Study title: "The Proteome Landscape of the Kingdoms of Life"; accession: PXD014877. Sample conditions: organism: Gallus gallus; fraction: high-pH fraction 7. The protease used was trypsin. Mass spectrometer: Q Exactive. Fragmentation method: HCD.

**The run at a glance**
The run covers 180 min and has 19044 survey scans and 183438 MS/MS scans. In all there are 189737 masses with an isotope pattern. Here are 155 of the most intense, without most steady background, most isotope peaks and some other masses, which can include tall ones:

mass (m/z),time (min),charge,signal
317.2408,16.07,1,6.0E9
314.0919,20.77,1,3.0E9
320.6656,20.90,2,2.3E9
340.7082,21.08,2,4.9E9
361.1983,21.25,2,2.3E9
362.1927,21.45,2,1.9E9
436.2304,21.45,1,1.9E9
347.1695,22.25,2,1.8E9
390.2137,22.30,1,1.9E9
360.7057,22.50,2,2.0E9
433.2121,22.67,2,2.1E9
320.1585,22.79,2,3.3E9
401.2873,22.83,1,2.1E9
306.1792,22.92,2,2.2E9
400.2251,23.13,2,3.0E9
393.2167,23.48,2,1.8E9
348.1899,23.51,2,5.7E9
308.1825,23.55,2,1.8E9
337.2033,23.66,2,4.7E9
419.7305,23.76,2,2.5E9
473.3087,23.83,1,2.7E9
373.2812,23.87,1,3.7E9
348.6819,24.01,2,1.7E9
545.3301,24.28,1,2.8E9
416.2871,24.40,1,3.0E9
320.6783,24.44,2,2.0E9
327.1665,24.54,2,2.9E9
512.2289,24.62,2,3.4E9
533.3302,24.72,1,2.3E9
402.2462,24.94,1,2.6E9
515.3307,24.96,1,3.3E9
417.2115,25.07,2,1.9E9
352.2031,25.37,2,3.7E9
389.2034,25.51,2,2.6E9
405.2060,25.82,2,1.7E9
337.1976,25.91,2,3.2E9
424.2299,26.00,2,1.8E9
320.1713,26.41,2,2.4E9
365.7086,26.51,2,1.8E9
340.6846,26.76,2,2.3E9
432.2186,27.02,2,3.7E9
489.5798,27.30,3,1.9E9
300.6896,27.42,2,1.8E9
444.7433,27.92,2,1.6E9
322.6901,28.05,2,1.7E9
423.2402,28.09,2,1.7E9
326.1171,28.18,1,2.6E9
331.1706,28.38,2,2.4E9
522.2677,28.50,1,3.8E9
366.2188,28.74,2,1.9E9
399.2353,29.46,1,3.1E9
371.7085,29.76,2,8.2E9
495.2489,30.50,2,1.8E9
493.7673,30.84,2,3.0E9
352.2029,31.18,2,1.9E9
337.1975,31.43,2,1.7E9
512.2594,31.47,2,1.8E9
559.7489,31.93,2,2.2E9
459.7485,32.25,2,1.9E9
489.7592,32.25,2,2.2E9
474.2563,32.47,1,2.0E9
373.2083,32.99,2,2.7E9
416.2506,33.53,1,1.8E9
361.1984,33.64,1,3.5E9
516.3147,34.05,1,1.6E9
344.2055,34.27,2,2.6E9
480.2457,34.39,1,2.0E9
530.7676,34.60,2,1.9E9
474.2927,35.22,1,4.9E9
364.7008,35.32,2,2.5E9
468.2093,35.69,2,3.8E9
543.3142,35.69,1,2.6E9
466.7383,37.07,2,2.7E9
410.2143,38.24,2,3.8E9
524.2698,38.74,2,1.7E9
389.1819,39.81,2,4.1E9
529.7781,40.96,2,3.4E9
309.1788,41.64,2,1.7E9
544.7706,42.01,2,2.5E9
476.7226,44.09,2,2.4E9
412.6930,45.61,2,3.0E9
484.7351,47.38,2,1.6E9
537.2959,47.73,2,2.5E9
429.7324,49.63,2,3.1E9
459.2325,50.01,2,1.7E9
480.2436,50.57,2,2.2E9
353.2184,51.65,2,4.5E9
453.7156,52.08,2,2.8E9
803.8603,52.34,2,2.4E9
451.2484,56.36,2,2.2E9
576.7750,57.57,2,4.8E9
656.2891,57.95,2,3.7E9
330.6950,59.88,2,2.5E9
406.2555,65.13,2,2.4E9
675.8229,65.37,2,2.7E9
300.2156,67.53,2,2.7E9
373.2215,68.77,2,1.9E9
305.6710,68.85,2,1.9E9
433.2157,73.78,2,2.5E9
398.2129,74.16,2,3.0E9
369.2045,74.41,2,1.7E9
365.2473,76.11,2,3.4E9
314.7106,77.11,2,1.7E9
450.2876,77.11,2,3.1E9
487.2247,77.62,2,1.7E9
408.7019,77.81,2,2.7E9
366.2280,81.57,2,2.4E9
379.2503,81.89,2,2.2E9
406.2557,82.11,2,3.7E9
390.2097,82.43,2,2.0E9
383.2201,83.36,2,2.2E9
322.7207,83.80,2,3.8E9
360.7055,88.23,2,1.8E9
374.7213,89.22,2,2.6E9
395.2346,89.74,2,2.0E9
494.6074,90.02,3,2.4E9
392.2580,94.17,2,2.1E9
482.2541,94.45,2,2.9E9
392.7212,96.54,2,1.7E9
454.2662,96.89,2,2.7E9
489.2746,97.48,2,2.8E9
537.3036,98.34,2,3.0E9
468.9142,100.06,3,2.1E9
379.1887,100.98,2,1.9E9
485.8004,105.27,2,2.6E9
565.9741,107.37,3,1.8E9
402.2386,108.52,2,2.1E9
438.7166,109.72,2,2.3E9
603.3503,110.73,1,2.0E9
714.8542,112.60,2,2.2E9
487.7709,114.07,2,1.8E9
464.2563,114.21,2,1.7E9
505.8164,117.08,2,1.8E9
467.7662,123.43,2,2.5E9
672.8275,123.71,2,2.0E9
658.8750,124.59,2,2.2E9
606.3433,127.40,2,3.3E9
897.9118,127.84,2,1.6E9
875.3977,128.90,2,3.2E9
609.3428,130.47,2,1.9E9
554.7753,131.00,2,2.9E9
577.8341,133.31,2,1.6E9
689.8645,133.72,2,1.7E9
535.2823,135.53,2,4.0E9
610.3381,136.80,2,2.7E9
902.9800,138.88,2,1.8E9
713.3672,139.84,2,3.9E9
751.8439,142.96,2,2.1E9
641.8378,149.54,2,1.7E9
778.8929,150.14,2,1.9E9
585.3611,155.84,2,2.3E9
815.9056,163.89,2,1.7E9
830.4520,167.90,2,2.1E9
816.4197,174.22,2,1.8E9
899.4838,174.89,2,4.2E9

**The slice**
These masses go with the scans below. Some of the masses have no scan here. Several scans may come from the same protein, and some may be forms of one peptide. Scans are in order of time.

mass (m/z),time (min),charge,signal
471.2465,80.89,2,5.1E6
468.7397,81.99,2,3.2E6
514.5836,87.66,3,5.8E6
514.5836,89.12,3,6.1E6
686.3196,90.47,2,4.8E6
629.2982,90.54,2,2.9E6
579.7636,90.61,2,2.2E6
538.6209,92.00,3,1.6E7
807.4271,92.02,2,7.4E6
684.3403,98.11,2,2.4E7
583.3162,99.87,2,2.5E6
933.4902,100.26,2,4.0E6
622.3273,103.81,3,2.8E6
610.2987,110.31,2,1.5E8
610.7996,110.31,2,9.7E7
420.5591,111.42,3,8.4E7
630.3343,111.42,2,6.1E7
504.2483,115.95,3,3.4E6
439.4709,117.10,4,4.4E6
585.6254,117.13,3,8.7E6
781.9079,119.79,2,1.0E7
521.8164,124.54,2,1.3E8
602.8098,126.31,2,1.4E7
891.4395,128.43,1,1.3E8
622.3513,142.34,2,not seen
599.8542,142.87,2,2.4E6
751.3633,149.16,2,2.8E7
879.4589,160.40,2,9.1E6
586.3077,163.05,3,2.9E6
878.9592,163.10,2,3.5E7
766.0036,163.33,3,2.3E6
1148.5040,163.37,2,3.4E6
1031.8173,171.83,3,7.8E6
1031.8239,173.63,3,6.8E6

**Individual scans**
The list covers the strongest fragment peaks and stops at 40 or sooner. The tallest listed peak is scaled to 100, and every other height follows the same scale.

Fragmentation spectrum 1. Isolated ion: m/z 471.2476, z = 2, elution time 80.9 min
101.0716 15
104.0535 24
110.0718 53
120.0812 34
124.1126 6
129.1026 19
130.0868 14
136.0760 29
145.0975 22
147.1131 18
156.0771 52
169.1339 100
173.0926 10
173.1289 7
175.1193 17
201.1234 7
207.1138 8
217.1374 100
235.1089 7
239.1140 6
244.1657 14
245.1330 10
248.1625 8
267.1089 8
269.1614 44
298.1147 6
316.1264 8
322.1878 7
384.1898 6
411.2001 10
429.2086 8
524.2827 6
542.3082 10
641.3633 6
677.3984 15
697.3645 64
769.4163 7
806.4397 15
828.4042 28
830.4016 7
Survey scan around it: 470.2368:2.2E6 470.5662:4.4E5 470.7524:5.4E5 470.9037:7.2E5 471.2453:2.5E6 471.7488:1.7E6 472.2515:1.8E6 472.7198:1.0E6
Best match: IMGGNSILH - 98%
Protein: Syntaxin-binding protein 6 (STXBP6, A0A8V0XMK1)
What each peak is:
M immonium 104.0535
H immonium 110.0718
y_1 156.0771
SI-28 internal 173.1289
SI internal 201.1234
a_2 217.1374
b_2 245.1330
y_2 269.1614
GGNS internal 316.1264
y_7 697.3645
y_8 828.4042

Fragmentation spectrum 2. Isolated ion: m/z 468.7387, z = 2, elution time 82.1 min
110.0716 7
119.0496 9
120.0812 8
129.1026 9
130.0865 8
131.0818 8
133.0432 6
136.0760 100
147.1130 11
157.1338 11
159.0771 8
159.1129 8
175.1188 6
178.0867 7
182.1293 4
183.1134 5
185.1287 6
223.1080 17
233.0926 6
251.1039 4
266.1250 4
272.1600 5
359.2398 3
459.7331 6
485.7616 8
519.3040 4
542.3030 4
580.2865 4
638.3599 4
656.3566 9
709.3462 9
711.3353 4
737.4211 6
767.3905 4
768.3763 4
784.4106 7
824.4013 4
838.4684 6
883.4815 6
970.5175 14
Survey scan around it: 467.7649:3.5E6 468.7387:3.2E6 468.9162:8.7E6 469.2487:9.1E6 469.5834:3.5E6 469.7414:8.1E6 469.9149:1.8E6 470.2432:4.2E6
Best match: QVC(+57.02)W(+3.99)ALR - 40%
Protein: Transportin-3 (TNPO3, A0A8V0XRY4), if the peptide is right
What each peak is:
C(cam) immonium 133.0432
y_1 175.1188
y_3 359.2398
parent-18(2+) 459.7331
y_5 709.3462

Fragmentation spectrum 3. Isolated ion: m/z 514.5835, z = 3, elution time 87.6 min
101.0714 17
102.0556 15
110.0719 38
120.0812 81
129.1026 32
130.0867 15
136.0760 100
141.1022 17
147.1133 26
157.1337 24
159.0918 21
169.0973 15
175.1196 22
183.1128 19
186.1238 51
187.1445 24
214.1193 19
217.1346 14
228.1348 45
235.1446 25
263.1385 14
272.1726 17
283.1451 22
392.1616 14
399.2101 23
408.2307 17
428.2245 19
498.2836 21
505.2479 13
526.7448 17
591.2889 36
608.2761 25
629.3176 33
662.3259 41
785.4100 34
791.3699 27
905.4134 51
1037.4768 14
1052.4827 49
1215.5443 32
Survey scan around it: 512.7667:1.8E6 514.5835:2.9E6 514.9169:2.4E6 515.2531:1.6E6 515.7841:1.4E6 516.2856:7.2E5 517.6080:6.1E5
Best match: INVYFNEAYSH(+57.02)K - 75%
Protein: Tubulin beta-6 chain (P09207), if the peptide is right
What each peak is:
E immonium 102.0556
H immonium 110.0719
F immonium 120.0812
y_1-18 129.1026
y_1-17 130.0867
Y immonium 136.0760
y_1 147.1133
NV-28 internal 186.1238
NV internal 214.1193
b_2 228.1348
VY-28 internal 235.1446
VY internal 263.1385
y_3 428.2245
y_8(2+) 526.7448
y_4 591.2889
y_9(2+) 608.2761
y_5 662.3259
y_6 791.3699
y_7 905.4134
y_8 1052.4827
y_9 1215.5443

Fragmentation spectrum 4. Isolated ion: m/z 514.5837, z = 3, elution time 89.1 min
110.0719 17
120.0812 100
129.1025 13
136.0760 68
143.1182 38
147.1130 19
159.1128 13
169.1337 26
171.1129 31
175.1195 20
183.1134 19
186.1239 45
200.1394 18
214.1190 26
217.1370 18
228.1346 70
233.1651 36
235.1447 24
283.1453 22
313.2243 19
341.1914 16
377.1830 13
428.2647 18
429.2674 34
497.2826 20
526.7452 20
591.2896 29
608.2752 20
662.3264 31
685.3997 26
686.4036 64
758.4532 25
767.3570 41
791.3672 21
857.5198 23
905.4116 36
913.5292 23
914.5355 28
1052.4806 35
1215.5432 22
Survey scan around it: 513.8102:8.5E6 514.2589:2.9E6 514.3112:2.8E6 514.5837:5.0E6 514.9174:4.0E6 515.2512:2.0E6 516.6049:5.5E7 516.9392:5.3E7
Best match: INVYFNEAYSH(+57.02)K - 90%
Protein: Tubulin beta-6 chain (P09207)
What each peak is:
H immonium 110.0719
F immonium 120.0812
y_1-18 129.1025
Y immonium 136.0760
y_1 147.1130
NV-28 internal 186.1239
a_2 200.1394
NV internal 214.1190
b_2 228.1346
y_2 341.1914
NVY internal 377.1830
y_8(2+) 526.7452
y_4 591.2896
y_9(2+) 608.2752
y_5 662.3264
y_6 791.3672
y_7 905.4116
y_8 1052.4806
y_9 1215.5432

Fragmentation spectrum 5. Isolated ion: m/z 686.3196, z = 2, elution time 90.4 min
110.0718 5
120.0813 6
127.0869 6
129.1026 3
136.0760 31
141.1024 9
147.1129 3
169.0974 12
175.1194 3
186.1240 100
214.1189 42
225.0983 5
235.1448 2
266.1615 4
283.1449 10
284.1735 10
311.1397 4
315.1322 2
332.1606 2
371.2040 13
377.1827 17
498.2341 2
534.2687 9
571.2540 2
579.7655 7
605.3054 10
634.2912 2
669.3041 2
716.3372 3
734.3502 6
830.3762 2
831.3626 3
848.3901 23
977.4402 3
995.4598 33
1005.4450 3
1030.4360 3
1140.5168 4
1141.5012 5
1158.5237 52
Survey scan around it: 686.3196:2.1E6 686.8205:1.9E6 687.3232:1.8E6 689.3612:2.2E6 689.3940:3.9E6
Best match: NVYFNEAYSHK - 99%
Protein: Tubulin beta-6 chain (P09207)
What each peak is:
H immonium 110.0718
F immonium 120.0813
y_1-18 129.1026
Y immonium 136.0760
y_1 147.1129
a_2 186.1240
b_2 214.1189
SH internal 225.0983
y_2-18 266.1615
YF-28 internal 283.1449
y_2 284.1735
YF internal 311.1397
NEA internal 315.1322
y_3 371.2040
b_3 377.1827
y_8(2+) 498.2341
y_4 534.2687
y_9-17(2+) 571.2540
y_9(2+) 579.7655
y_5 605.3054
y_6-18 716.3372
y_6 734.3502
y_7-18 830.3762
y_7-17 831.3626
y_7 848.3901
y_8-18 977.4402
y_8 995.4598
y_9-18 1140.5168
y_9-17 1141.5012
y_9 1158.5237

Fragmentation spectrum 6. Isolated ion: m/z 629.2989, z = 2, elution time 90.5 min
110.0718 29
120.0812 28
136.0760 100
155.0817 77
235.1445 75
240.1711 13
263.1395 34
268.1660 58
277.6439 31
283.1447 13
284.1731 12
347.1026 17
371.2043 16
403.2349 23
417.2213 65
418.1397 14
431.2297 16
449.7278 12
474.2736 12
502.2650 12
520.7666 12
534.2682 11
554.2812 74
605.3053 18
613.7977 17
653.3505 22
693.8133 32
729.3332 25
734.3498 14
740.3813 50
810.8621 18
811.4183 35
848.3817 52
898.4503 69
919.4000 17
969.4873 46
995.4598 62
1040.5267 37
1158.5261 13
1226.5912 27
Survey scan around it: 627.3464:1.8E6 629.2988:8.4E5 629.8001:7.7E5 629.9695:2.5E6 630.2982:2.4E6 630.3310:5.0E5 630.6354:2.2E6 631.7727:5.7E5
Compared with scan 5, the neutral mass is about 114.04 Da lighter. Recurring here: scan 5's y_2, y_3, y_4, y_5, y_6, y_8 and y_9. Shifted by that mass: that scan's b_3 to 263.1395 (b_2 here).
Best match: VYFNEAYSHK - 99%
Protein: Tubulin beta-6 chain (P09207)
What each peak is:
H immonium 110.0718
F immonium 120.0812
Y immonium 136.0760
a_2 235.1445
b_2 263.1395
y_2 284.1731
y_3 371.2043
y_4 534.2682
y_5 605.3053
y_6 734.3498
y_8 995.4598
y_9 1158.5261

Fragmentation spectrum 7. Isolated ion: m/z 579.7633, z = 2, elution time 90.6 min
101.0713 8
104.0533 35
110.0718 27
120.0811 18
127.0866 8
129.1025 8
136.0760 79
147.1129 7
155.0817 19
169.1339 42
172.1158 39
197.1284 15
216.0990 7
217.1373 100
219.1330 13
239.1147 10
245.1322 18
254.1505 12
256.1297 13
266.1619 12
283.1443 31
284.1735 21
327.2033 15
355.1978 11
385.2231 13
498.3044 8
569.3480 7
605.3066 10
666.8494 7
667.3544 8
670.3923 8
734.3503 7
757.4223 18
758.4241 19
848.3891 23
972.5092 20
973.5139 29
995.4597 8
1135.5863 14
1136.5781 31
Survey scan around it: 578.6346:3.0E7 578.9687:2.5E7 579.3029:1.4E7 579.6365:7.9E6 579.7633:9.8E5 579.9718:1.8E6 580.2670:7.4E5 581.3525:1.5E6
Relative to scan 6, this peptide measures about 99.07 Da lighter. The peaks in common include that scan's y_2, y_5, y_6 and y_8.
Best match: YFNEAYSHK - 95%
Protein: Tubulin beta-6 chain (P09207)
What each peak is:
H immonium 110.0718
F immonium 120.0811
y_1-18 129.1025
Y immonium 136.0760
y_1 147.1129
y_2-18 266.1619
a_2 283.1443
y_2 284.1735
y_5 605.3066
y_6 734.3503
y_7 848.3891
y_8 995.4597

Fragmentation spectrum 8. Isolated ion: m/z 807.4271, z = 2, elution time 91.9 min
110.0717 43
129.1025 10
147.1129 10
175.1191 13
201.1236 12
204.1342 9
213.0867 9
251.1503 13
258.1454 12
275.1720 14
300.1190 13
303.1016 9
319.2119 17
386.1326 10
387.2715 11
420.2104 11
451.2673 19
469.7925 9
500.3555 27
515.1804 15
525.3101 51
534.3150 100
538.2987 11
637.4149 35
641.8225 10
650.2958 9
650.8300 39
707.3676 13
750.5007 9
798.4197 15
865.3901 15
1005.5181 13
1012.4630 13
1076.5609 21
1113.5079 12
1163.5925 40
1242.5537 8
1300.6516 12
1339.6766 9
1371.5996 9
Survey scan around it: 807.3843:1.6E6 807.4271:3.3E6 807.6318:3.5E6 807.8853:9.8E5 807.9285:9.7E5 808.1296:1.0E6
Best match: SILHSAADSVTSAVQK - 90%
Protein: Syntaxin-binding protein 6 (STXBP6, A0A8V0XMK1)
What each peak is:
H immonium 110.0717
y_1-18 129.1025
y_1 147.1129
b_2 201.1236
LH internal 251.1503
y_2-17 258.1454
y_2 275.1720
b_4 451.2673
b_5 538.2987
y_13-18(2+) 641.8225
y_13(2+) 650.8300
y_14(2+) 707.3676
parent-18(2+) 798.4197
y_10 1005.5181
y_11 1076.5609
y_12 1163.5925
y_13 1300.6516
b_14 1339.6766

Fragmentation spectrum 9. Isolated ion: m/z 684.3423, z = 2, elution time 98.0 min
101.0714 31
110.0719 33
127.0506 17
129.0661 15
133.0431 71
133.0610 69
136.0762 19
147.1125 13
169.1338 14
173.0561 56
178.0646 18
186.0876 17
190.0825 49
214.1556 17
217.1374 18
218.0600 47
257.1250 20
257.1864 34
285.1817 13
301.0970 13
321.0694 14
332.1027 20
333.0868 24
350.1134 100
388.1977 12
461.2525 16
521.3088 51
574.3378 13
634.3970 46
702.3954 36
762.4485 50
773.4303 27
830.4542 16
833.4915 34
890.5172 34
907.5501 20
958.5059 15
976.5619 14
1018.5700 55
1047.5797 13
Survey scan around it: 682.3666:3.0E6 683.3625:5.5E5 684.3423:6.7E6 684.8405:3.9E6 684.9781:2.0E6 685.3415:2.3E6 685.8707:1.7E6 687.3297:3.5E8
Best match: EIVHLQIGQC(+57.02)GN - 65%; EIVHIQIGQC(+57.02)GN - 25%
The I/L forms fit the peaks equally well.
Protein: Tubulin beta-6 chain (P09207) (or a close relative)
What each peak is under the best match:
Q immonium 101.0714
H immonium 110.0719
C(cam) immonium 133.0431
y_1 133.0610
y_2-17 173.0561
GQ internal 186.0876
y_2 190.0825
C(+57.02)G internal 218.0600
y_3-18 332.1027
y_3-17 333.0868
y_3 350.1134
b_4-18 461.2525
b_5-18 574.3378
b_6-18 702.3954
b_7 833.4915
b_8 890.5172
b_9 1018.5700

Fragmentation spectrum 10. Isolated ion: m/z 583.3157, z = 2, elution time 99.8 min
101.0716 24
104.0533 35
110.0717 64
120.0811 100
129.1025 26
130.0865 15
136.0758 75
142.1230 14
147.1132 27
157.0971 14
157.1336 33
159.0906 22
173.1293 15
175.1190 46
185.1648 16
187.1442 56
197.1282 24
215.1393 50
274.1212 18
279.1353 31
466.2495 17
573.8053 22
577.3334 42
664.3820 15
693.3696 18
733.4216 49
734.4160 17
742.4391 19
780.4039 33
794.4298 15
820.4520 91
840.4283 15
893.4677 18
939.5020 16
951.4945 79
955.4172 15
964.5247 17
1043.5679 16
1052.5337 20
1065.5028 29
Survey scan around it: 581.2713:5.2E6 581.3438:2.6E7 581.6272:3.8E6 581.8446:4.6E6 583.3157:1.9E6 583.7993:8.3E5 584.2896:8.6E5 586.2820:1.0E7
Best match: LTMSGVTTSLR - 99%
Protein: Tubulin beta-6 chain (P09207)
What each peak is:
M immonium 104.0533
y_1 175.1190
a_2 187.1442
b_2-18 197.1282
b_2 215.1393
y_5 577.3334
y_7 733.4216
y_8 820.4520
y_9 951.4945
y_10 1052.5337

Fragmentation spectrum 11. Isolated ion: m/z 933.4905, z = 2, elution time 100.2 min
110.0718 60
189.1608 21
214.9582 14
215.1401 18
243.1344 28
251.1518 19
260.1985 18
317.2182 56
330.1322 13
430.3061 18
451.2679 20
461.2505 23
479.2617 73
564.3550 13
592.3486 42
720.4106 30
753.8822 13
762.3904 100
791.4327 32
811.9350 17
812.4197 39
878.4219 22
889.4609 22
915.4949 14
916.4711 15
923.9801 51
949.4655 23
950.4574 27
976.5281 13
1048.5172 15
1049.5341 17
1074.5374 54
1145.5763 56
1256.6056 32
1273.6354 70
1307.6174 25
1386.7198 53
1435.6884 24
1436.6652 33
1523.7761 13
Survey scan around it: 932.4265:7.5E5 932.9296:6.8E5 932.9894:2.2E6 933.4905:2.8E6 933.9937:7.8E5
Best match: EIVHLQIGQC(+57.02)GNQIGAK isolated at M+1 - 65%; EIVHIQIGQC(+57.02)GNQIGAK isolated at M+1 - 25%
The I/L forms fit the peaks equally well.
Protein: Tubulin beta-6 chain (P09207) (or a close relative)
What each peak is under the best match:
H immonium 110.0718
a_2 215.1401
b_2 243.1344
HL internal 251.1518
a_4 451.2679
b_4-18 461.2505
b_4 479.2617
a_5 564.3550
b_5 592.3486
b_6 720.4106
y_14-17(2+) 753.8822
y_14(2+) 762.3904
y_15(2+) 811.9350
parent-18(2+) 923.9801
y_11 1145.5763
y_12-17 1256.6056
y_12 1273.6354
y_13 1386.7198
y_14 1523.7761

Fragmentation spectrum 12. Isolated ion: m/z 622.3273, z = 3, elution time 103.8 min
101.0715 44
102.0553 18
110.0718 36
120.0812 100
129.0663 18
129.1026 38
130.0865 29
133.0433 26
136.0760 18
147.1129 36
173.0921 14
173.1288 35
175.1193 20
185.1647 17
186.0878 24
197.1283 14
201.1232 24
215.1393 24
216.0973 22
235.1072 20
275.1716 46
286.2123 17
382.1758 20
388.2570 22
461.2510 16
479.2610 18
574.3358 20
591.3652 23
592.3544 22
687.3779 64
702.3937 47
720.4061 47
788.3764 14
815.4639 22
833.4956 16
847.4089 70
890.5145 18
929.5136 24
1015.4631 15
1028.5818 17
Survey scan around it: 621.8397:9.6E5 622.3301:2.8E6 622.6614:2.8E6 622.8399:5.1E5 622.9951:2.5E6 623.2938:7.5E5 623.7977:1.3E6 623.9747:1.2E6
Best match: EIVHLQIGQC(+57.02)GNQIGAK - 65%; EIVHIQIGQC(+57.02)GNQIGAK - 30%
The I/L forms fit the peaks equally well.
Protein: Tubulin beta-6 chain (P09207) (or a close relative)
What each peak is under the best match:
Q immonium 101.0715
a_1 102.0553
H immonium 110.0718
GA internal 129.0663
y_1-18 129.1026
y_1-17 130.0865
C(cam) immonium 133.0433
y_1 147.1129
GQ internal 186.0878
y_2-17 201.1232
a_2 215.1393
y_3 275.1716
y_4 388.2570
b_4-18 461.2510
b_4 479.2610
b_5-18 574.3358
b_5 592.3544
y_7 687.3779
b_6-18 702.3937
b_6 720.4061
b_7 833.4956
y_8 847.4089
b_8 890.5145
y_10-17 1015.4631

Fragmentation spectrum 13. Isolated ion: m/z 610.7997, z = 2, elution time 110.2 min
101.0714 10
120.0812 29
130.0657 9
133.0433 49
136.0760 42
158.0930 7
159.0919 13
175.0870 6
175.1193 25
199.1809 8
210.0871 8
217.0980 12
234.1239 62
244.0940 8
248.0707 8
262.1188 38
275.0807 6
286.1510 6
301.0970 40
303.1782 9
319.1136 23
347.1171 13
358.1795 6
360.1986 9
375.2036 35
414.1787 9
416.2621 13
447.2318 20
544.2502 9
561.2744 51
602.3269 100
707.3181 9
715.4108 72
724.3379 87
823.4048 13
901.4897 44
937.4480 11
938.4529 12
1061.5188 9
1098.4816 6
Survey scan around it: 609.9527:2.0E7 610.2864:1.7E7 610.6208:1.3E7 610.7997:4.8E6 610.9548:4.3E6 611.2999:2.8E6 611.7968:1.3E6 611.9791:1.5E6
Best match: ASC(+57.02)WLGELQR isolated at M+1 - 99%
Protein: Transportin-3 (TNPO3, A0A8V0XRY4)
What each peak is:
Q immonium 101.0714
C(cam) immonium 133.0433
y_1-17 158.0930
W immonium 159.0919
y_1 175.1193
y_2-17 286.1510
b_3-18 301.0970
y_2 303.1782
y_3 416.2621
y_5 602.3269
y_6 715.4108
y_7 901.4897
y_8 1061.5188

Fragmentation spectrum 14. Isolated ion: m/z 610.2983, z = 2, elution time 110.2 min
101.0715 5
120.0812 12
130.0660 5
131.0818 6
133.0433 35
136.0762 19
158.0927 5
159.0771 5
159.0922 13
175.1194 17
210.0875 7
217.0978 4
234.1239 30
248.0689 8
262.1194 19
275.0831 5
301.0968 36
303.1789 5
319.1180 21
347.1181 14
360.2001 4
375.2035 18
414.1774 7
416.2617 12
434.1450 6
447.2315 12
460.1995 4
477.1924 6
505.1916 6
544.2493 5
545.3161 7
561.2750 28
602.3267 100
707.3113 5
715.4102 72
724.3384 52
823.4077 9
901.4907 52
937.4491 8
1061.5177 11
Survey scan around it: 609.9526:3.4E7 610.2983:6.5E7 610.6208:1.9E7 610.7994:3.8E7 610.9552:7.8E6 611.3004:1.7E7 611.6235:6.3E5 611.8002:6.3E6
Best match: ASC(+57.02)WLGELQR - 99%
Protein: Transportin-3 (TNPO3, A0A8V0XRY4)
What each peak is:
Q immonium 101.0715
a_2 131.0818
C(cam) immonium 133.0433
y_1-17 158.0927
b_2 159.0771
W immonium 159.0922
y_1 175.1194
SC(+57.02) internal 248.0689
b_3-18 301.0968
y_2 303.1789
C(+57.02)W internal 347.1181
y_3 416.2617
C(+57.02)WL internal 460.1995
a_4 477.1924
b_4 505.1916
y_5 602.3267
y_6 715.4102
y_7 901.4907
y_8 1061.5177
Further peaks fit a co-eluting peptide: NFILDQC(+57.02)NVYNSGQR (3+, m/z 609.95): b_2 262.1194, y_3 360.2001, b_3 375.2035, y_4 447.2315, y_5 561.2750, y_6 724.3384, y_7 823.4077, y_8 937.4491

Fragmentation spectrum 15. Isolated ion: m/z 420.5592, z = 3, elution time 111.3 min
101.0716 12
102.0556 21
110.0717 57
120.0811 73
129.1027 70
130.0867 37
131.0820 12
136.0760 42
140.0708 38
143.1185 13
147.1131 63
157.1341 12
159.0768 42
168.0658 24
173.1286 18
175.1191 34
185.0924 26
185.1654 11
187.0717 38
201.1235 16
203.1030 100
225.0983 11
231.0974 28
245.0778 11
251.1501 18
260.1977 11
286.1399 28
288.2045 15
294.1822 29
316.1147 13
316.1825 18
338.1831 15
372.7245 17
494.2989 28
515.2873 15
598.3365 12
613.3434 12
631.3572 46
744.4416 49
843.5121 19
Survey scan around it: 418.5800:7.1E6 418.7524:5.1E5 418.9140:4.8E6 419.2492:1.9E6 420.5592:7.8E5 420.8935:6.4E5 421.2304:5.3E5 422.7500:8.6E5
Best match: TEDAVIHSIFK - 99%
Protein: Transportin-3 (TNPO3, A0A8V0XRY4)
What each peak is:
E immonium 102.0556
H immonium 110.0717
F immonium 120.0811
y_1-18 129.1027
y_1-17 130.0867
y_1 147.1131
DA-28 internal 159.0768
SI-28 internal 173.1286
DA internal 187.0717
SI internal 201.1235
a_2 203.1030
HS internal 225.0983
b_2 231.0974
ED internal 245.0778
IH internal 251.1501
DAV internal 286.1399
y_2 294.1822
EDA internal 316.1147
y_5(2+) 316.1825
IHS internal 338.1831
y_6(2+) 372.7245
y_4 494.2989
y_9(2+) 515.2873
y_5-18 613.3434
y_5 631.3572
y_6 744.4416
y_7 843.5121

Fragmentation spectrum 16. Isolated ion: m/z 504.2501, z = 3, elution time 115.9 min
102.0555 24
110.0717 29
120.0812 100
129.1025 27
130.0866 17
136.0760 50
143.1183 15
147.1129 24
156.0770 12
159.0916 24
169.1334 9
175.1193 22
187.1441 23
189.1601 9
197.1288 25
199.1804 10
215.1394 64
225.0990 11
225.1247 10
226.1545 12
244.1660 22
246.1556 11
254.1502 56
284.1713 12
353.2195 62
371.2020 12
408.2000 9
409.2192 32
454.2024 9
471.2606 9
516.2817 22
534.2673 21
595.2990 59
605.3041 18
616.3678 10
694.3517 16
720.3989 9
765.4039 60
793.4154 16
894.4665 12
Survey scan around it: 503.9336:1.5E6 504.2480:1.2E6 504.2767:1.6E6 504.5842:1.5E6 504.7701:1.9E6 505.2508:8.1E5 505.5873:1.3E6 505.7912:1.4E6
Against scan 5, the neutral mass is about 139.10 Da heavier. Shared peaks include scan 5's y_1, y_2, y_3, y_4 and y_5. Shifted by that mass: scan 5's b_2 to 353.2195 (b_3 here), b_3 to 516.2817 (b_4 here).
Best match: (+26.02)-INVYFNEAYSHK - 90%
Protein: Tubulin beta-6 chain (P09207)
What each peak is:
E immonium 102.0555
H immonium 110.0717
F immonium 120.0812
y_1-18 129.1025
y_1-17 130.0866
Y immonium 136.0760
y_1 147.1129
SH internal 225.0990
a_2 226.1545
b_2 254.1502
y_2 284.1713
b_3 353.2195
y_3 371.2020
b_4 516.2817
y_4 534.2673
y_5 605.3041

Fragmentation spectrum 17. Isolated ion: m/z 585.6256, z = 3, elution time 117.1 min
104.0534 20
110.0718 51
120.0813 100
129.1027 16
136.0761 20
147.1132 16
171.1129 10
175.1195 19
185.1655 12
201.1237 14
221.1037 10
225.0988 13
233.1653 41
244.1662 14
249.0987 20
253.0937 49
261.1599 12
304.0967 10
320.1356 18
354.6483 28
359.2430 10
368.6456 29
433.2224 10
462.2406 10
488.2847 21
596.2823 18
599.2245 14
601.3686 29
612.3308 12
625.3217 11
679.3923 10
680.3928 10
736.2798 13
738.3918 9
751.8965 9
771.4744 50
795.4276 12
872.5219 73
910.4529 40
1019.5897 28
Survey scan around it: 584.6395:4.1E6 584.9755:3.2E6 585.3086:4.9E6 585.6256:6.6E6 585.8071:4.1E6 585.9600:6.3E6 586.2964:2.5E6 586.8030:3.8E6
Best match: DHM(+15.99)AQHFTGLLEIAR - 99%
Protein: Transportin-3 (TNPO3, A0A8V0XRY4)
What each peak is:
M immonium 104.0534
H immonium 110.0718
F immonium 120.0813
GL internal 171.1129
y_1 175.1195
a_2 225.0988
b_2 253.0937
y_3 359.2430
b_6(2+) 368.6456
y_4 488.2847
b_5 599.2245
y_5 601.3686
b_6 736.2798
y_13(2+) 751.8965
y_7 771.4744
y_8 872.5219
y_9 1019.5897

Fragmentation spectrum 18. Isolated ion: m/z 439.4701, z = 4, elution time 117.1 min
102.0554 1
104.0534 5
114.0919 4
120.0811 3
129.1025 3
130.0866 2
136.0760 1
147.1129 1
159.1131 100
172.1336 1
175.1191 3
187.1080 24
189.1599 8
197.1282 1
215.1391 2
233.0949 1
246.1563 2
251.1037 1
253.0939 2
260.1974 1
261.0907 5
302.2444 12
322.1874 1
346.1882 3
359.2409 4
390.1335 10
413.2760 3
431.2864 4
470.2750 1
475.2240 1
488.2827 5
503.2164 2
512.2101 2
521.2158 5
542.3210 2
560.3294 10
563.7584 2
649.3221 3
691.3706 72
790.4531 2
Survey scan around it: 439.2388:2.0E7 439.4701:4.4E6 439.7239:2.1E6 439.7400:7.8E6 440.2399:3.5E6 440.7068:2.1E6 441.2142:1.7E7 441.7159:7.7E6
The same neutral mass as scan 17, at another charge and at about the same time. Shared peaks include scan 17's b_2, y_1, y_3 and y_4.
Best match: DHM(+15.99)AQHFTGLLEIAR - 90%
Protein: Transportin-3 (TNPO3, A0A8V0XRY4)
What each peak is:
E immonium 102.0554
M immonium 104.0534
F immonium 120.0811
y_1 175.1191
y_2 246.1563
b_2 253.0939
y_3 359.2409
y_4-18 470.2750
y_4 488.2827
b_9-18(2+) 512.2101
b_9(2+) 521.2158

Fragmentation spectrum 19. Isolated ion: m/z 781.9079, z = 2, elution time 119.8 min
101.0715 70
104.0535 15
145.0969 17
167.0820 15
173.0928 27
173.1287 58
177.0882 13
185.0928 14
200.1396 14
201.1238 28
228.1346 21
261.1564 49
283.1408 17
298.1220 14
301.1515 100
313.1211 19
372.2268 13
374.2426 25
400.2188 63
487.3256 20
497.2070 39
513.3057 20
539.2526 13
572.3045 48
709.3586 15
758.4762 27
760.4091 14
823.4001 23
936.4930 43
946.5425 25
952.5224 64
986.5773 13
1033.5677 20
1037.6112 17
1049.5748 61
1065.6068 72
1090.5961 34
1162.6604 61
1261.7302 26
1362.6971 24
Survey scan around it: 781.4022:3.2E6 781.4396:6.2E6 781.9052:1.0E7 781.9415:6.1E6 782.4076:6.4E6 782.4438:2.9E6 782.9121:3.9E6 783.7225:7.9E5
Best match: SLGGGTGSGMGTLLINK - 80%; SLGGGTGSGMGTLIINK - 10%
The I/L forms fit the peaks equally well.
Protein: Tubulin beta-6 chain (P09207)
What each peak is under the best match:
M immonium 104.0535
a_2 173.1287
b_2 201.1238
LGG internal 228.1346
y_2 261.1564
y_3 374.2426
y_4 487.3256
y_7 758.4762
y_9 946.5425
y_10 1033.5677
y_11 1090.5961
y_15 1362.6971

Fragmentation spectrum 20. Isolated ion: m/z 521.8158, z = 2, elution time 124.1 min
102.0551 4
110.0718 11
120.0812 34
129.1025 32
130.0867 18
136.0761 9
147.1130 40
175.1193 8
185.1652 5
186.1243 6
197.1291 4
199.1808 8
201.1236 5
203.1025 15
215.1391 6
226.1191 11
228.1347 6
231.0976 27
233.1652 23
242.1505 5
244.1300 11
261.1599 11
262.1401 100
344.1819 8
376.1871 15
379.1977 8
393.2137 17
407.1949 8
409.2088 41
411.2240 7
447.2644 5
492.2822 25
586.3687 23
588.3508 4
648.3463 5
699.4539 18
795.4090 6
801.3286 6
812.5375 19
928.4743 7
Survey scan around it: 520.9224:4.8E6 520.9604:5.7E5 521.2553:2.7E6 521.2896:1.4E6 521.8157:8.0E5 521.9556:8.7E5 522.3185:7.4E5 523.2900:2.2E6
Best match: TELIAQVLR - 99%
Protein: Transportin-3 (TNPO3, A0A8V0XRY4)
What each peak is:
E immonium 102.0551
y_1 175.1193
a_2 203.1025
b_2 231.0976
b_3 344.1819
y_5 586.3687
y_6 699.4539
y_7 812.5375

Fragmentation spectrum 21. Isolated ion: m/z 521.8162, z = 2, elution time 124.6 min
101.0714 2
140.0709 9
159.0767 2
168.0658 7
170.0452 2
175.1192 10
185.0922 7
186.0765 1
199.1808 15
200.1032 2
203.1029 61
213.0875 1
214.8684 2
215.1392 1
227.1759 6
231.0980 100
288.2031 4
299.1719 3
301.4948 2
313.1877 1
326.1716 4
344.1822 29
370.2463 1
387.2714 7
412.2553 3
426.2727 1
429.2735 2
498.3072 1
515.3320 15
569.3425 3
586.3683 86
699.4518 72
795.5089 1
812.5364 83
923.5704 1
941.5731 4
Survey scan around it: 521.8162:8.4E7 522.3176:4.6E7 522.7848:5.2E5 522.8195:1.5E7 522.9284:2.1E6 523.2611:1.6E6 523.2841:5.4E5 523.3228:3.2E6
The same precursor as scan 20. Shared peaks include scan 20's b_2, b_3, y_1, y_5, y_6 and y_7.
Best match: TELIAQVLR - 99%
Protein: Transportin-3 (TNPO3, A0A8V0XRY4)
What each peak is:
Q immonium 101.0714
y_1 175.1192
LI-28 internal 199.1808
AQ internal 200.1032
a_2 203.1029
b_2-18 213.0875
LI internal 227.1759
b_2 231.0980
y_2 288.2031
AQV internal 299.1719
IAQ internal 313.1877
b_3-18 326.1716
b_3 344.1822
y_3-17 370.2463
y_3 387.2714
IAQV internal 412.2553
LIAQ internal 426.2727
y_4-17 498.3072
y_4 515.3320
y_5-17 569.3425
y_5 586.3683
y_6 699.4518
y_7-17 795.5089
y_7 812.5364
y_8-18 923.5704
y_8 941.5731

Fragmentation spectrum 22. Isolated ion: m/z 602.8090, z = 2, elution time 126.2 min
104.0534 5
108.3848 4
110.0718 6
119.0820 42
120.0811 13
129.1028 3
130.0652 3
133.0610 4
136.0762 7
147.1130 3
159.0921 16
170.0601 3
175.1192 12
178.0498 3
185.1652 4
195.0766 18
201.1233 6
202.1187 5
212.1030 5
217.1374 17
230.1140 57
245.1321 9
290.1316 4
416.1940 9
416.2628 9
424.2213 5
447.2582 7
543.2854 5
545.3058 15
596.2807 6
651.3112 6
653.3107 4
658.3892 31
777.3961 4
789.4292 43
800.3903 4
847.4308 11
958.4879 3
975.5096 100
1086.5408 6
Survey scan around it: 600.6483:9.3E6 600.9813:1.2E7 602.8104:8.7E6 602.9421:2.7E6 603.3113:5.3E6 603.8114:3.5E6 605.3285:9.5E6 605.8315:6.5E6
Best match: TQWMLEQLR - 99%
Protein: Syntaxin-binding protein 6 (STXBP6, A0A8V0XMK1)
What each peak is:
M immonium 104.0534
W immonium 159.0921
y_1 175.1192
a_2 202.1187
b_2-18 212.1030
ML-28 internal 217.1374
b_2 230.1140
ML internal 245.1321
b_3 416.1940
y_3 416.2628
y_8-18(2+) 543.2854
y_4 545.3058
y_5 658.3892
y_6 789.4292
y_7-17 958.4879
y_7 975.5096
y_8-17 1086.5408

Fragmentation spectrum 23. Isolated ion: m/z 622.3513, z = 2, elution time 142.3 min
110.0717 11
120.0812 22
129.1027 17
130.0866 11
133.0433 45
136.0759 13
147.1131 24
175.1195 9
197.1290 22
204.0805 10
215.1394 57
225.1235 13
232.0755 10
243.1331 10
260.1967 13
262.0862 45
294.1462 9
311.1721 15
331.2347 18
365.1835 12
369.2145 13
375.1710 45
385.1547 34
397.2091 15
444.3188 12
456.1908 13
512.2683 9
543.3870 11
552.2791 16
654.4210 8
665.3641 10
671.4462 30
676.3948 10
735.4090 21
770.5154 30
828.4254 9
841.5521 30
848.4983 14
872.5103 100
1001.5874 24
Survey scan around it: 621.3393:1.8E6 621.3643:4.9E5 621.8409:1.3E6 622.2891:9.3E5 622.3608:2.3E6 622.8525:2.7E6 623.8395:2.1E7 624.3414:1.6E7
Best match: ELC(+57.02)AVQVLALK - 90%
Protein: Transportin-3 (TNPO3, A0A8V0XRY4)
What each peak is:
y_1-18 129.1027
y_1-17 130.0866
C(cam) immonium 133.0433
y_1 147.1131
C(+57.02)A-28 internal 204.0805
a_2 215.1394
b_2-18 225.1235
C(+57.02)A internal 232.0755
b_2 243.1331
y_2 260.1967
y_3 331.2347
a_3 375.1710
b_3-18 385.1547
y_4 444.3188
b_4-18 456.1908
y_5 543.3870
y_6-17 654.4210
y_6 671.4462
y_7 770.5154
y_8 841.5521
y_9 1001.5874

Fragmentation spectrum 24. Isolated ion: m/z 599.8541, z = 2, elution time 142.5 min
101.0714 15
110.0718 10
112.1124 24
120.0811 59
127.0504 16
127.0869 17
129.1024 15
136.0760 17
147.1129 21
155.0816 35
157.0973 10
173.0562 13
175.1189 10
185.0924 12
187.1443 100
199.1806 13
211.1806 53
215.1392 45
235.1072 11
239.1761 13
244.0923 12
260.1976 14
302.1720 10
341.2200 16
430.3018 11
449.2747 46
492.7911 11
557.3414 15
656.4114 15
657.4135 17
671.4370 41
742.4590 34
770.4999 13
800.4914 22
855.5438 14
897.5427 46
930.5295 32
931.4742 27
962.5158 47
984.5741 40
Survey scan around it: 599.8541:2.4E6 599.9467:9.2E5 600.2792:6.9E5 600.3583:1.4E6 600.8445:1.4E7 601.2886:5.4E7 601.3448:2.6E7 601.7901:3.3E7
Best match: TLSPEAAVGLLK - 99%
Protein: Transportin-3 (TNPO3, A0A8V0XRY4)
What each peak is:
y_1-18 129.1024
y_1 147.1129
VG internal 157.0973
SP internal 185.0924
a_2 187.1443
b_2 215.1392
y_2 260.1976
b_3 302.1720
AVGL internal 341.2200
y_4 430.3018
y_9(2+) 449.2747
y_10(2+) 492.7911
y_8 800.4914
y_9 897.5427
y_10 984.5741

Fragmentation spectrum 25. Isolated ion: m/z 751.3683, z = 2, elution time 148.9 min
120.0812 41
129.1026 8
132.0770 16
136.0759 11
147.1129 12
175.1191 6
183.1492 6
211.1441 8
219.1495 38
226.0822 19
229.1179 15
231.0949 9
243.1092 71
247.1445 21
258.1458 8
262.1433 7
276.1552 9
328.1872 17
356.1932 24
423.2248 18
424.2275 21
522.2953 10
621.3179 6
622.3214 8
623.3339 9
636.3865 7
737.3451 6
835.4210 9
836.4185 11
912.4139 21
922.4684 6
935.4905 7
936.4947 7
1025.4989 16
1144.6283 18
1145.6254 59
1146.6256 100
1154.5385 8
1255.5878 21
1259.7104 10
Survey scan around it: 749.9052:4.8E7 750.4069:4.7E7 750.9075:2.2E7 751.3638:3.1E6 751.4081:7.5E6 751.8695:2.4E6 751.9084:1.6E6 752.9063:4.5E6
Best match: VFTELC(+57.02)ETFLDK - 99%
Protein: Transportin-3 (TNPO3, A0A8V0XRY4)
What each peak is:
F immonium 120.0812
y_1-18 129.1026
y_1 147.1129
a_2 219.1495
b_2 247.1445
y_2 262.1433
y_4 522.2953
y_5 623.3339
y_7 912.4139
y_8 1025.4989
y_9 1154.5385
y_10 1255.5878

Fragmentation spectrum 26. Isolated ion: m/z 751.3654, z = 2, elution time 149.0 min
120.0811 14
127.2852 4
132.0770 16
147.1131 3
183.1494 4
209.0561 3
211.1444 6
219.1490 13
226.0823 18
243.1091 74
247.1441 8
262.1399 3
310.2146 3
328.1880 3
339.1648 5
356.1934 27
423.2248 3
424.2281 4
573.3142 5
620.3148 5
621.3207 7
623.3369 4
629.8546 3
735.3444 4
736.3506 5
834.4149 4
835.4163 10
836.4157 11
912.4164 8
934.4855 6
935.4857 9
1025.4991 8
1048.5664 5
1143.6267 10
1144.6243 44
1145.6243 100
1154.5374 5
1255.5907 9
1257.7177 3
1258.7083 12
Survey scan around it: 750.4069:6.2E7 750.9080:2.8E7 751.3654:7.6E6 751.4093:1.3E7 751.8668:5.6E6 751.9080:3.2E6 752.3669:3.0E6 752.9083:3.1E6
The same precursor as scan 25 and at about the same time. Shared peaks include that scan's b_2, y_1, y_2, y_5, y_7, y_8, y_9 and y_10.
Best match: VFTELC(+57.02)ETFLDK - 99%
Protein: Transportin-3 (TNPO3, A0A8V0XRY4)
What each peak is:
F immonium 120.0811
y_1 147.1131
a_2 219.1490
b_2 247.1441
y_2 262.1399
y_5 623.3369
y_7 912.4164
y_8 1025.4991
y_9 1154.5374
y_10 1255.5907
Further peaks fit a co-eluting peptide: NQLPLVVDAIC(+57.02)TR (2+, m/z 749.90): b_2 243.1091, b_3 356.1934, y_5 620.3148, y_6 735.3444, y_7 834.4149, y_10 1143.6267

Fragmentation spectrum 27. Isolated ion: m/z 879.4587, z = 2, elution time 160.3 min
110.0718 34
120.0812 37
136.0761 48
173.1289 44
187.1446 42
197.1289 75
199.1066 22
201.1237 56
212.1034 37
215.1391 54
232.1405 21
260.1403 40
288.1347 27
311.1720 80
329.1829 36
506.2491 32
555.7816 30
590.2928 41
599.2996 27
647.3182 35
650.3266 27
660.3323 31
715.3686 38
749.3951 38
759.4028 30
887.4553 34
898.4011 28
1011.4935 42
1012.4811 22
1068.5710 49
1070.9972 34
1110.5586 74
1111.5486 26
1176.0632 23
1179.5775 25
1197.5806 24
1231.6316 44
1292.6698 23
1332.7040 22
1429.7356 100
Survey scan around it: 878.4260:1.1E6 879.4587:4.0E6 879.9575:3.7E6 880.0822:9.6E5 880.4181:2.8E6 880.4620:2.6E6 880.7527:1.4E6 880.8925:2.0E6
Best match: LTNPTYGDLNHLVSLT - 90%
Protein: Tubulin beta-6 chain (P09207) (or a close relative)
What each peak is:
H immonium 110.0718
Y immonium 136.0761
SL-28 internal 173.1289
a_2 187.1446
b_2-18 197.1289
PT internal 199.1066
SL internal 201.1237
NP internal 212.1034
b_2 215.1391
b_3-18 311.1720
b_3 329.1829
y_13(2+) 715.3686
y_10 1068.5710
y_11 1231.6316
y_13 1429.7356

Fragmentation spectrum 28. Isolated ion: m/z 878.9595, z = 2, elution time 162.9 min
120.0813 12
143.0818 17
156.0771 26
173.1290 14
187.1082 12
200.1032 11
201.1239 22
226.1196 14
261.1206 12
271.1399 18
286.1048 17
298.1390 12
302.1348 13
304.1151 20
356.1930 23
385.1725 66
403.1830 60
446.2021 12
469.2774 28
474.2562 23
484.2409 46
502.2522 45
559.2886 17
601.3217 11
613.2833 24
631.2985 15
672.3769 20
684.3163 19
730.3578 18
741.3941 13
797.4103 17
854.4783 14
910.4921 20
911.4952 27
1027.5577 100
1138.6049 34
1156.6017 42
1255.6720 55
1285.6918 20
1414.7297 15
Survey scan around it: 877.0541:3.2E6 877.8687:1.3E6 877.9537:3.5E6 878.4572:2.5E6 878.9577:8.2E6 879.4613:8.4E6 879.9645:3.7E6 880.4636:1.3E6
Best match: VSDTVVEPYNAILSIH - 99%
Protein: Tubulin beta-6 chain (P09207)
What each peak is:
y_1 156.0771
TV-28 internal 173.1290
b_2 187.1082
TV internal 201.1239
SDT-18 internal 286.1048
b_3 302.1348
SDT internal 304.1151
y_3 356.1930
b_4-18 385.1725
b_4 403.1830
PYNA internal 446.2021
y_4 469.2774
a_5 474.2562
b_5-18 484.2409
b_5 502.2522
PYNAI internal 559.2886
b_6 601.3217
PYNAIL internal 672.3769
b_7 730.3578
y_9 1027.5577
y_10 1156.6017
y_11 1255.6720

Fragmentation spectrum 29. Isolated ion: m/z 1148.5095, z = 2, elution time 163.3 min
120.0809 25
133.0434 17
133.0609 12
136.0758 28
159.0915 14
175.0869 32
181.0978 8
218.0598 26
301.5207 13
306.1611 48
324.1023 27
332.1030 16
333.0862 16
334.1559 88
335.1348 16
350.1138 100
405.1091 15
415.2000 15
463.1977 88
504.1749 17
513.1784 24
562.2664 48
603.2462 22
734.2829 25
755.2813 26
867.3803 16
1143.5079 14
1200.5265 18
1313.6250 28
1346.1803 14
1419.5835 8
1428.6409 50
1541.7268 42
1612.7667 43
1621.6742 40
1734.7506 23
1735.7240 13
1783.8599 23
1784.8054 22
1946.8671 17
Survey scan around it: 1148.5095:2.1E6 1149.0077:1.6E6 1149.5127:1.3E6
Best match: FWEVISDEHGIDIAGNYC(+57.02)GN - 90%
Protein: Tubulin beta-6 chain (P09207)
What each peak is:
F immonium 120.0809
C(cam) immonium 133.0434
y_1 133.0609
Y immonium 136.0758
W immonium 159.0915
C(+57.02)G internal 218.0598
a_2 306.1611
YC(+57.02) internal 324.1023
y_3-18 332.1030
y_3-17 333.0862
b_2 334.1559
GNY internal 335.1348
y_3 350.1138
WEV internal 415.2000
b_3 463.1977
y_4 513.1784
b_4 562.2664
y_7 755.2813
b_9 1143.5079
b_10 1200.5265
b_11 1313.6250
y_13 1419.5835
b_12 1428.6409
b_13 1541.7268
b_14 1612.7667
y_15 1621.6742
y_16 1734.7506
b_16 1783.8599
b_17 1946.8671

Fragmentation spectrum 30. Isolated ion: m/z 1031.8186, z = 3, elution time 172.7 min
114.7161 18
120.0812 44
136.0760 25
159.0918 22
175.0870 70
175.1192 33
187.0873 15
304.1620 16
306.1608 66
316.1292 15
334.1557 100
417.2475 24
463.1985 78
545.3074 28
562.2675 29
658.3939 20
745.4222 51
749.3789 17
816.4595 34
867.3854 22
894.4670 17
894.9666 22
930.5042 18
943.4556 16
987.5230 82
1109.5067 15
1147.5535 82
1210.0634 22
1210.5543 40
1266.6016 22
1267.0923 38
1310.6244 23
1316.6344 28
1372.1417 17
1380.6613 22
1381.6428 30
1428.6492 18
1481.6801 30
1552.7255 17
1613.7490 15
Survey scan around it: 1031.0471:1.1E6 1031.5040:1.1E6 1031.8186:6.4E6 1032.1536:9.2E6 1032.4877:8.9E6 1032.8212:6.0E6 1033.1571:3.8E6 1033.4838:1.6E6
Relative to scan 29, this peptide measures about 797.43 Da heavier. Shared peaks include scan 29's b_2, b_3, b_4 and b_12. Moved by the same mass: that scan's y_1 to 930.5042 (y_8 here), y_3 to 1147.5535 (y_10 here), y_4 to 1310.6244 (y_11 here), y_7 to 1552.7255 (y_14 here).
Best match: FWEVISDEHGIDIAGNYC(+57.02)GNASLQLER - 99%
Protein: Tubulin beta-6 chain (P09207)
What each peak is:
F immonium 120.0812
Y immonium 136.0760
W immonium 159.0918
y_1 175.1192
y_2 304.1620
a_2 306.1608
WE internal 316.1292
b_2 334.1557
y_3 417.2475
b_3 463.1985
y_4 545.3074
b_4 562.2675
y_5 658.3939
y_6 745.4222
y_7 816.4595
y_8 930.5042
y_9 987.5230
y_10 1147.5535
y_22(2+) 1210.0634
y_23(2+) 1266.6016
y_23(2+) M+1 1267.0923
y_11 1310.6244
y_25-17(2+) 1372.1417
y_25(2+) 1380.6613
b_12 1428.6492
y_13 1481.6801
y_14 1552.7255

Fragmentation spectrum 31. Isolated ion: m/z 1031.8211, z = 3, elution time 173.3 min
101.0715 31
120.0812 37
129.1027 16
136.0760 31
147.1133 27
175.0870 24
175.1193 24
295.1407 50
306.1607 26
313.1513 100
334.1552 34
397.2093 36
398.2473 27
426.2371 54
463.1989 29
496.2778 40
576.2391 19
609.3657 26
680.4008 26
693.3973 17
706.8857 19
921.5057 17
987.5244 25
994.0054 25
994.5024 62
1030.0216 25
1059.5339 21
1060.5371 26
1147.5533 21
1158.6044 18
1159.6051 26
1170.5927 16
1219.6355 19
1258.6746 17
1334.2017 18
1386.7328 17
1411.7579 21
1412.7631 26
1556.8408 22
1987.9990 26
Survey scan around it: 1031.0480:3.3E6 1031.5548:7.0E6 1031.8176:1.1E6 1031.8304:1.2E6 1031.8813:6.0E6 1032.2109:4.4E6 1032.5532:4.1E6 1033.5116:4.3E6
The same precursor as scan 30. The peaks in common include that scan's b_2, b_3, y_1, y_9 and y_10.
Best match: FWEVISDEHGIDIAGNYC(+57.02)GNASLQLER - 60%
Protein: Tubulin beta-6 chain (P09207), if the peptide is right
What each peak is:
Q immonium 101.0715
F immonium 120.0812
Y immonium 136.0760
y_1 175.1193
a_2 306.1607
b_2 334.1552
b_3 463.1989
y_9 987.5244
y_10 1147.5533

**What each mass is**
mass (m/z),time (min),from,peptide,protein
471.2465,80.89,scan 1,IMGGNSILH,STXBP6
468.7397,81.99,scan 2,QVC(+57.02)W(+3.99)ALR (only a guess),"TNPO3, if the peptide is right"
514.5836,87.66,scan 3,INVYFNEAYSH(+57.02)K (uncertain),"Tubulin beta-6 chain (P09207), if the peptide is right"
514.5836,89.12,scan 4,INVYFNEAYSH(+57.02)K,Tubulin beta-6 chain (P09207)
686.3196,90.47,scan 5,NVYFNEAYSHK,Tubulin beta-6 chain (P09207)
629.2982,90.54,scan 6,VYFNEAYSHK,Tubulin beta-6 chain (P09207)
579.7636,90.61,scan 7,YFNEAYSHK,Tubulin beta-6 chain (P09207)
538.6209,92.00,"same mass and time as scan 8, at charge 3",SILHSAADSVTSAVQK,STXBP6
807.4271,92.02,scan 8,SILHSAADSVTSAVQK,STXBP6
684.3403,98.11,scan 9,EIVHLQIGQC(+57.02)GN (I or L uncertain),Tubulin beta-6 chain (P09207) (or a close relative)
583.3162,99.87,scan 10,LTMSGVTTSLR,Tubulin beta-6 chain (P09207)
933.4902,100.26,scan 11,EIVHLQIGQC(+57.02)GNQIGAK isolated at M+1 (I or L uncertain),Tubulin beta-6 chain (P09207) (or a close relative)
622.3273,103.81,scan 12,EIVHLQIGQC(+57.02)GNQIGAK (I or L uncertain),Tubulin beta-6 chain (P09207) (or a close relative)
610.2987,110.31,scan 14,ASC(+57.02)WLGELQR,TNPO3
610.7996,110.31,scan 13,ASC(+57.02)WLGELQR isolated at M+1,TNPO3
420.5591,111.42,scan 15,TEDAVIHSIFK,TNPO3
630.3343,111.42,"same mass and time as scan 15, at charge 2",TEDAVIHSIFK,TNPO3
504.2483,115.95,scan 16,(+26.02)-INVYFNEAYSHK,Tubulin beta-6 chain (P09207)
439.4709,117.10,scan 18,DHM(+15.99)AQHFTGLLEIAR,TNPO3
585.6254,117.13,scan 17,DHM(+15.99)AQHFTGLLEIAR,TNPO3
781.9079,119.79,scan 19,SLGGGTGSGMGTLLINK (I or L uncertain),Tubulin beta-6 chain (P09207)
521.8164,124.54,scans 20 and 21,TELIAQVLR,TNPO3
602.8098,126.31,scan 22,TQWMLEQLR,STXBP6
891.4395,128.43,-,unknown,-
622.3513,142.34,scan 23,ELC(+57.02)AVQVLALK,TNPO3
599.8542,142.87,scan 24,TLSPEAAVGLLK,TNPO3
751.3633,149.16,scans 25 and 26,VFTELC(+57.02)ETFLDK,TNPO3
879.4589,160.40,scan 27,LTNPTYGDLNHLVSLT,Tubulin beta-6 chain (P09207) (or a close relative)
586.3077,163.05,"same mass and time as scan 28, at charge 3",VSDTVVEPYNAILSIH,Tubulin beta-6 chain (P09207)
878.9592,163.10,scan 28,VSDTVVEPYNAILSIH,Tubulin beta-6 chain (P09207)
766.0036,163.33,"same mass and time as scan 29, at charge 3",FWEVISDEHGIDIAGNYC(+57.02)GN,Tubulin beta-6 chain (P09207)
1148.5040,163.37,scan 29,FWEVISDEHGIDIAGNYC(+57.02)GN,Tubulin beta-6 chain (P09207)
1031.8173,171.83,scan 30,FWEVISDEHGIDIAGNYC(+57.02)GNASLQLER,Tubulin beta-6 chain (P09207)
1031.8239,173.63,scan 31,FWEVISDEHGIDIAGNYC(+57.02)GNASLQLER (uncertain),"Tubulin beta-6 chain (P09207), if the peptide is right"

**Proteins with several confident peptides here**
- Scans 1, 8 and 22: 3 peptides of Syntaxin-binding protein 6 (STXBP6, A0A8V0XMK1). These scans cover residues 78-86 and 148-168 of its 222 residues.
- Scans 4, 5, 6, 7, 9, 10, 11, 12, 16, 19, 27, 28, 29 and 30: 12 peptides of Tubulin beta-6 chain (P09207). These scans cover residues 3-58, 138-154, 175-190 and 217-241 of its 446 residues. 3 of the peptides could also come from a close relative. Scans 3 and 31 may belong here too.
- Scans 13, 14, 15, 17, 18, 20, 21, 23, 24, 25 and 26: 7 peptides of Transportin-3 (TNPO3, A0A8V0XRY4). These scans cover residues 32-41, 300-311, 358-368, 534-548, 554-565, 585-595 and 821-829 of its 925 residues. Scan 2 may belong here too.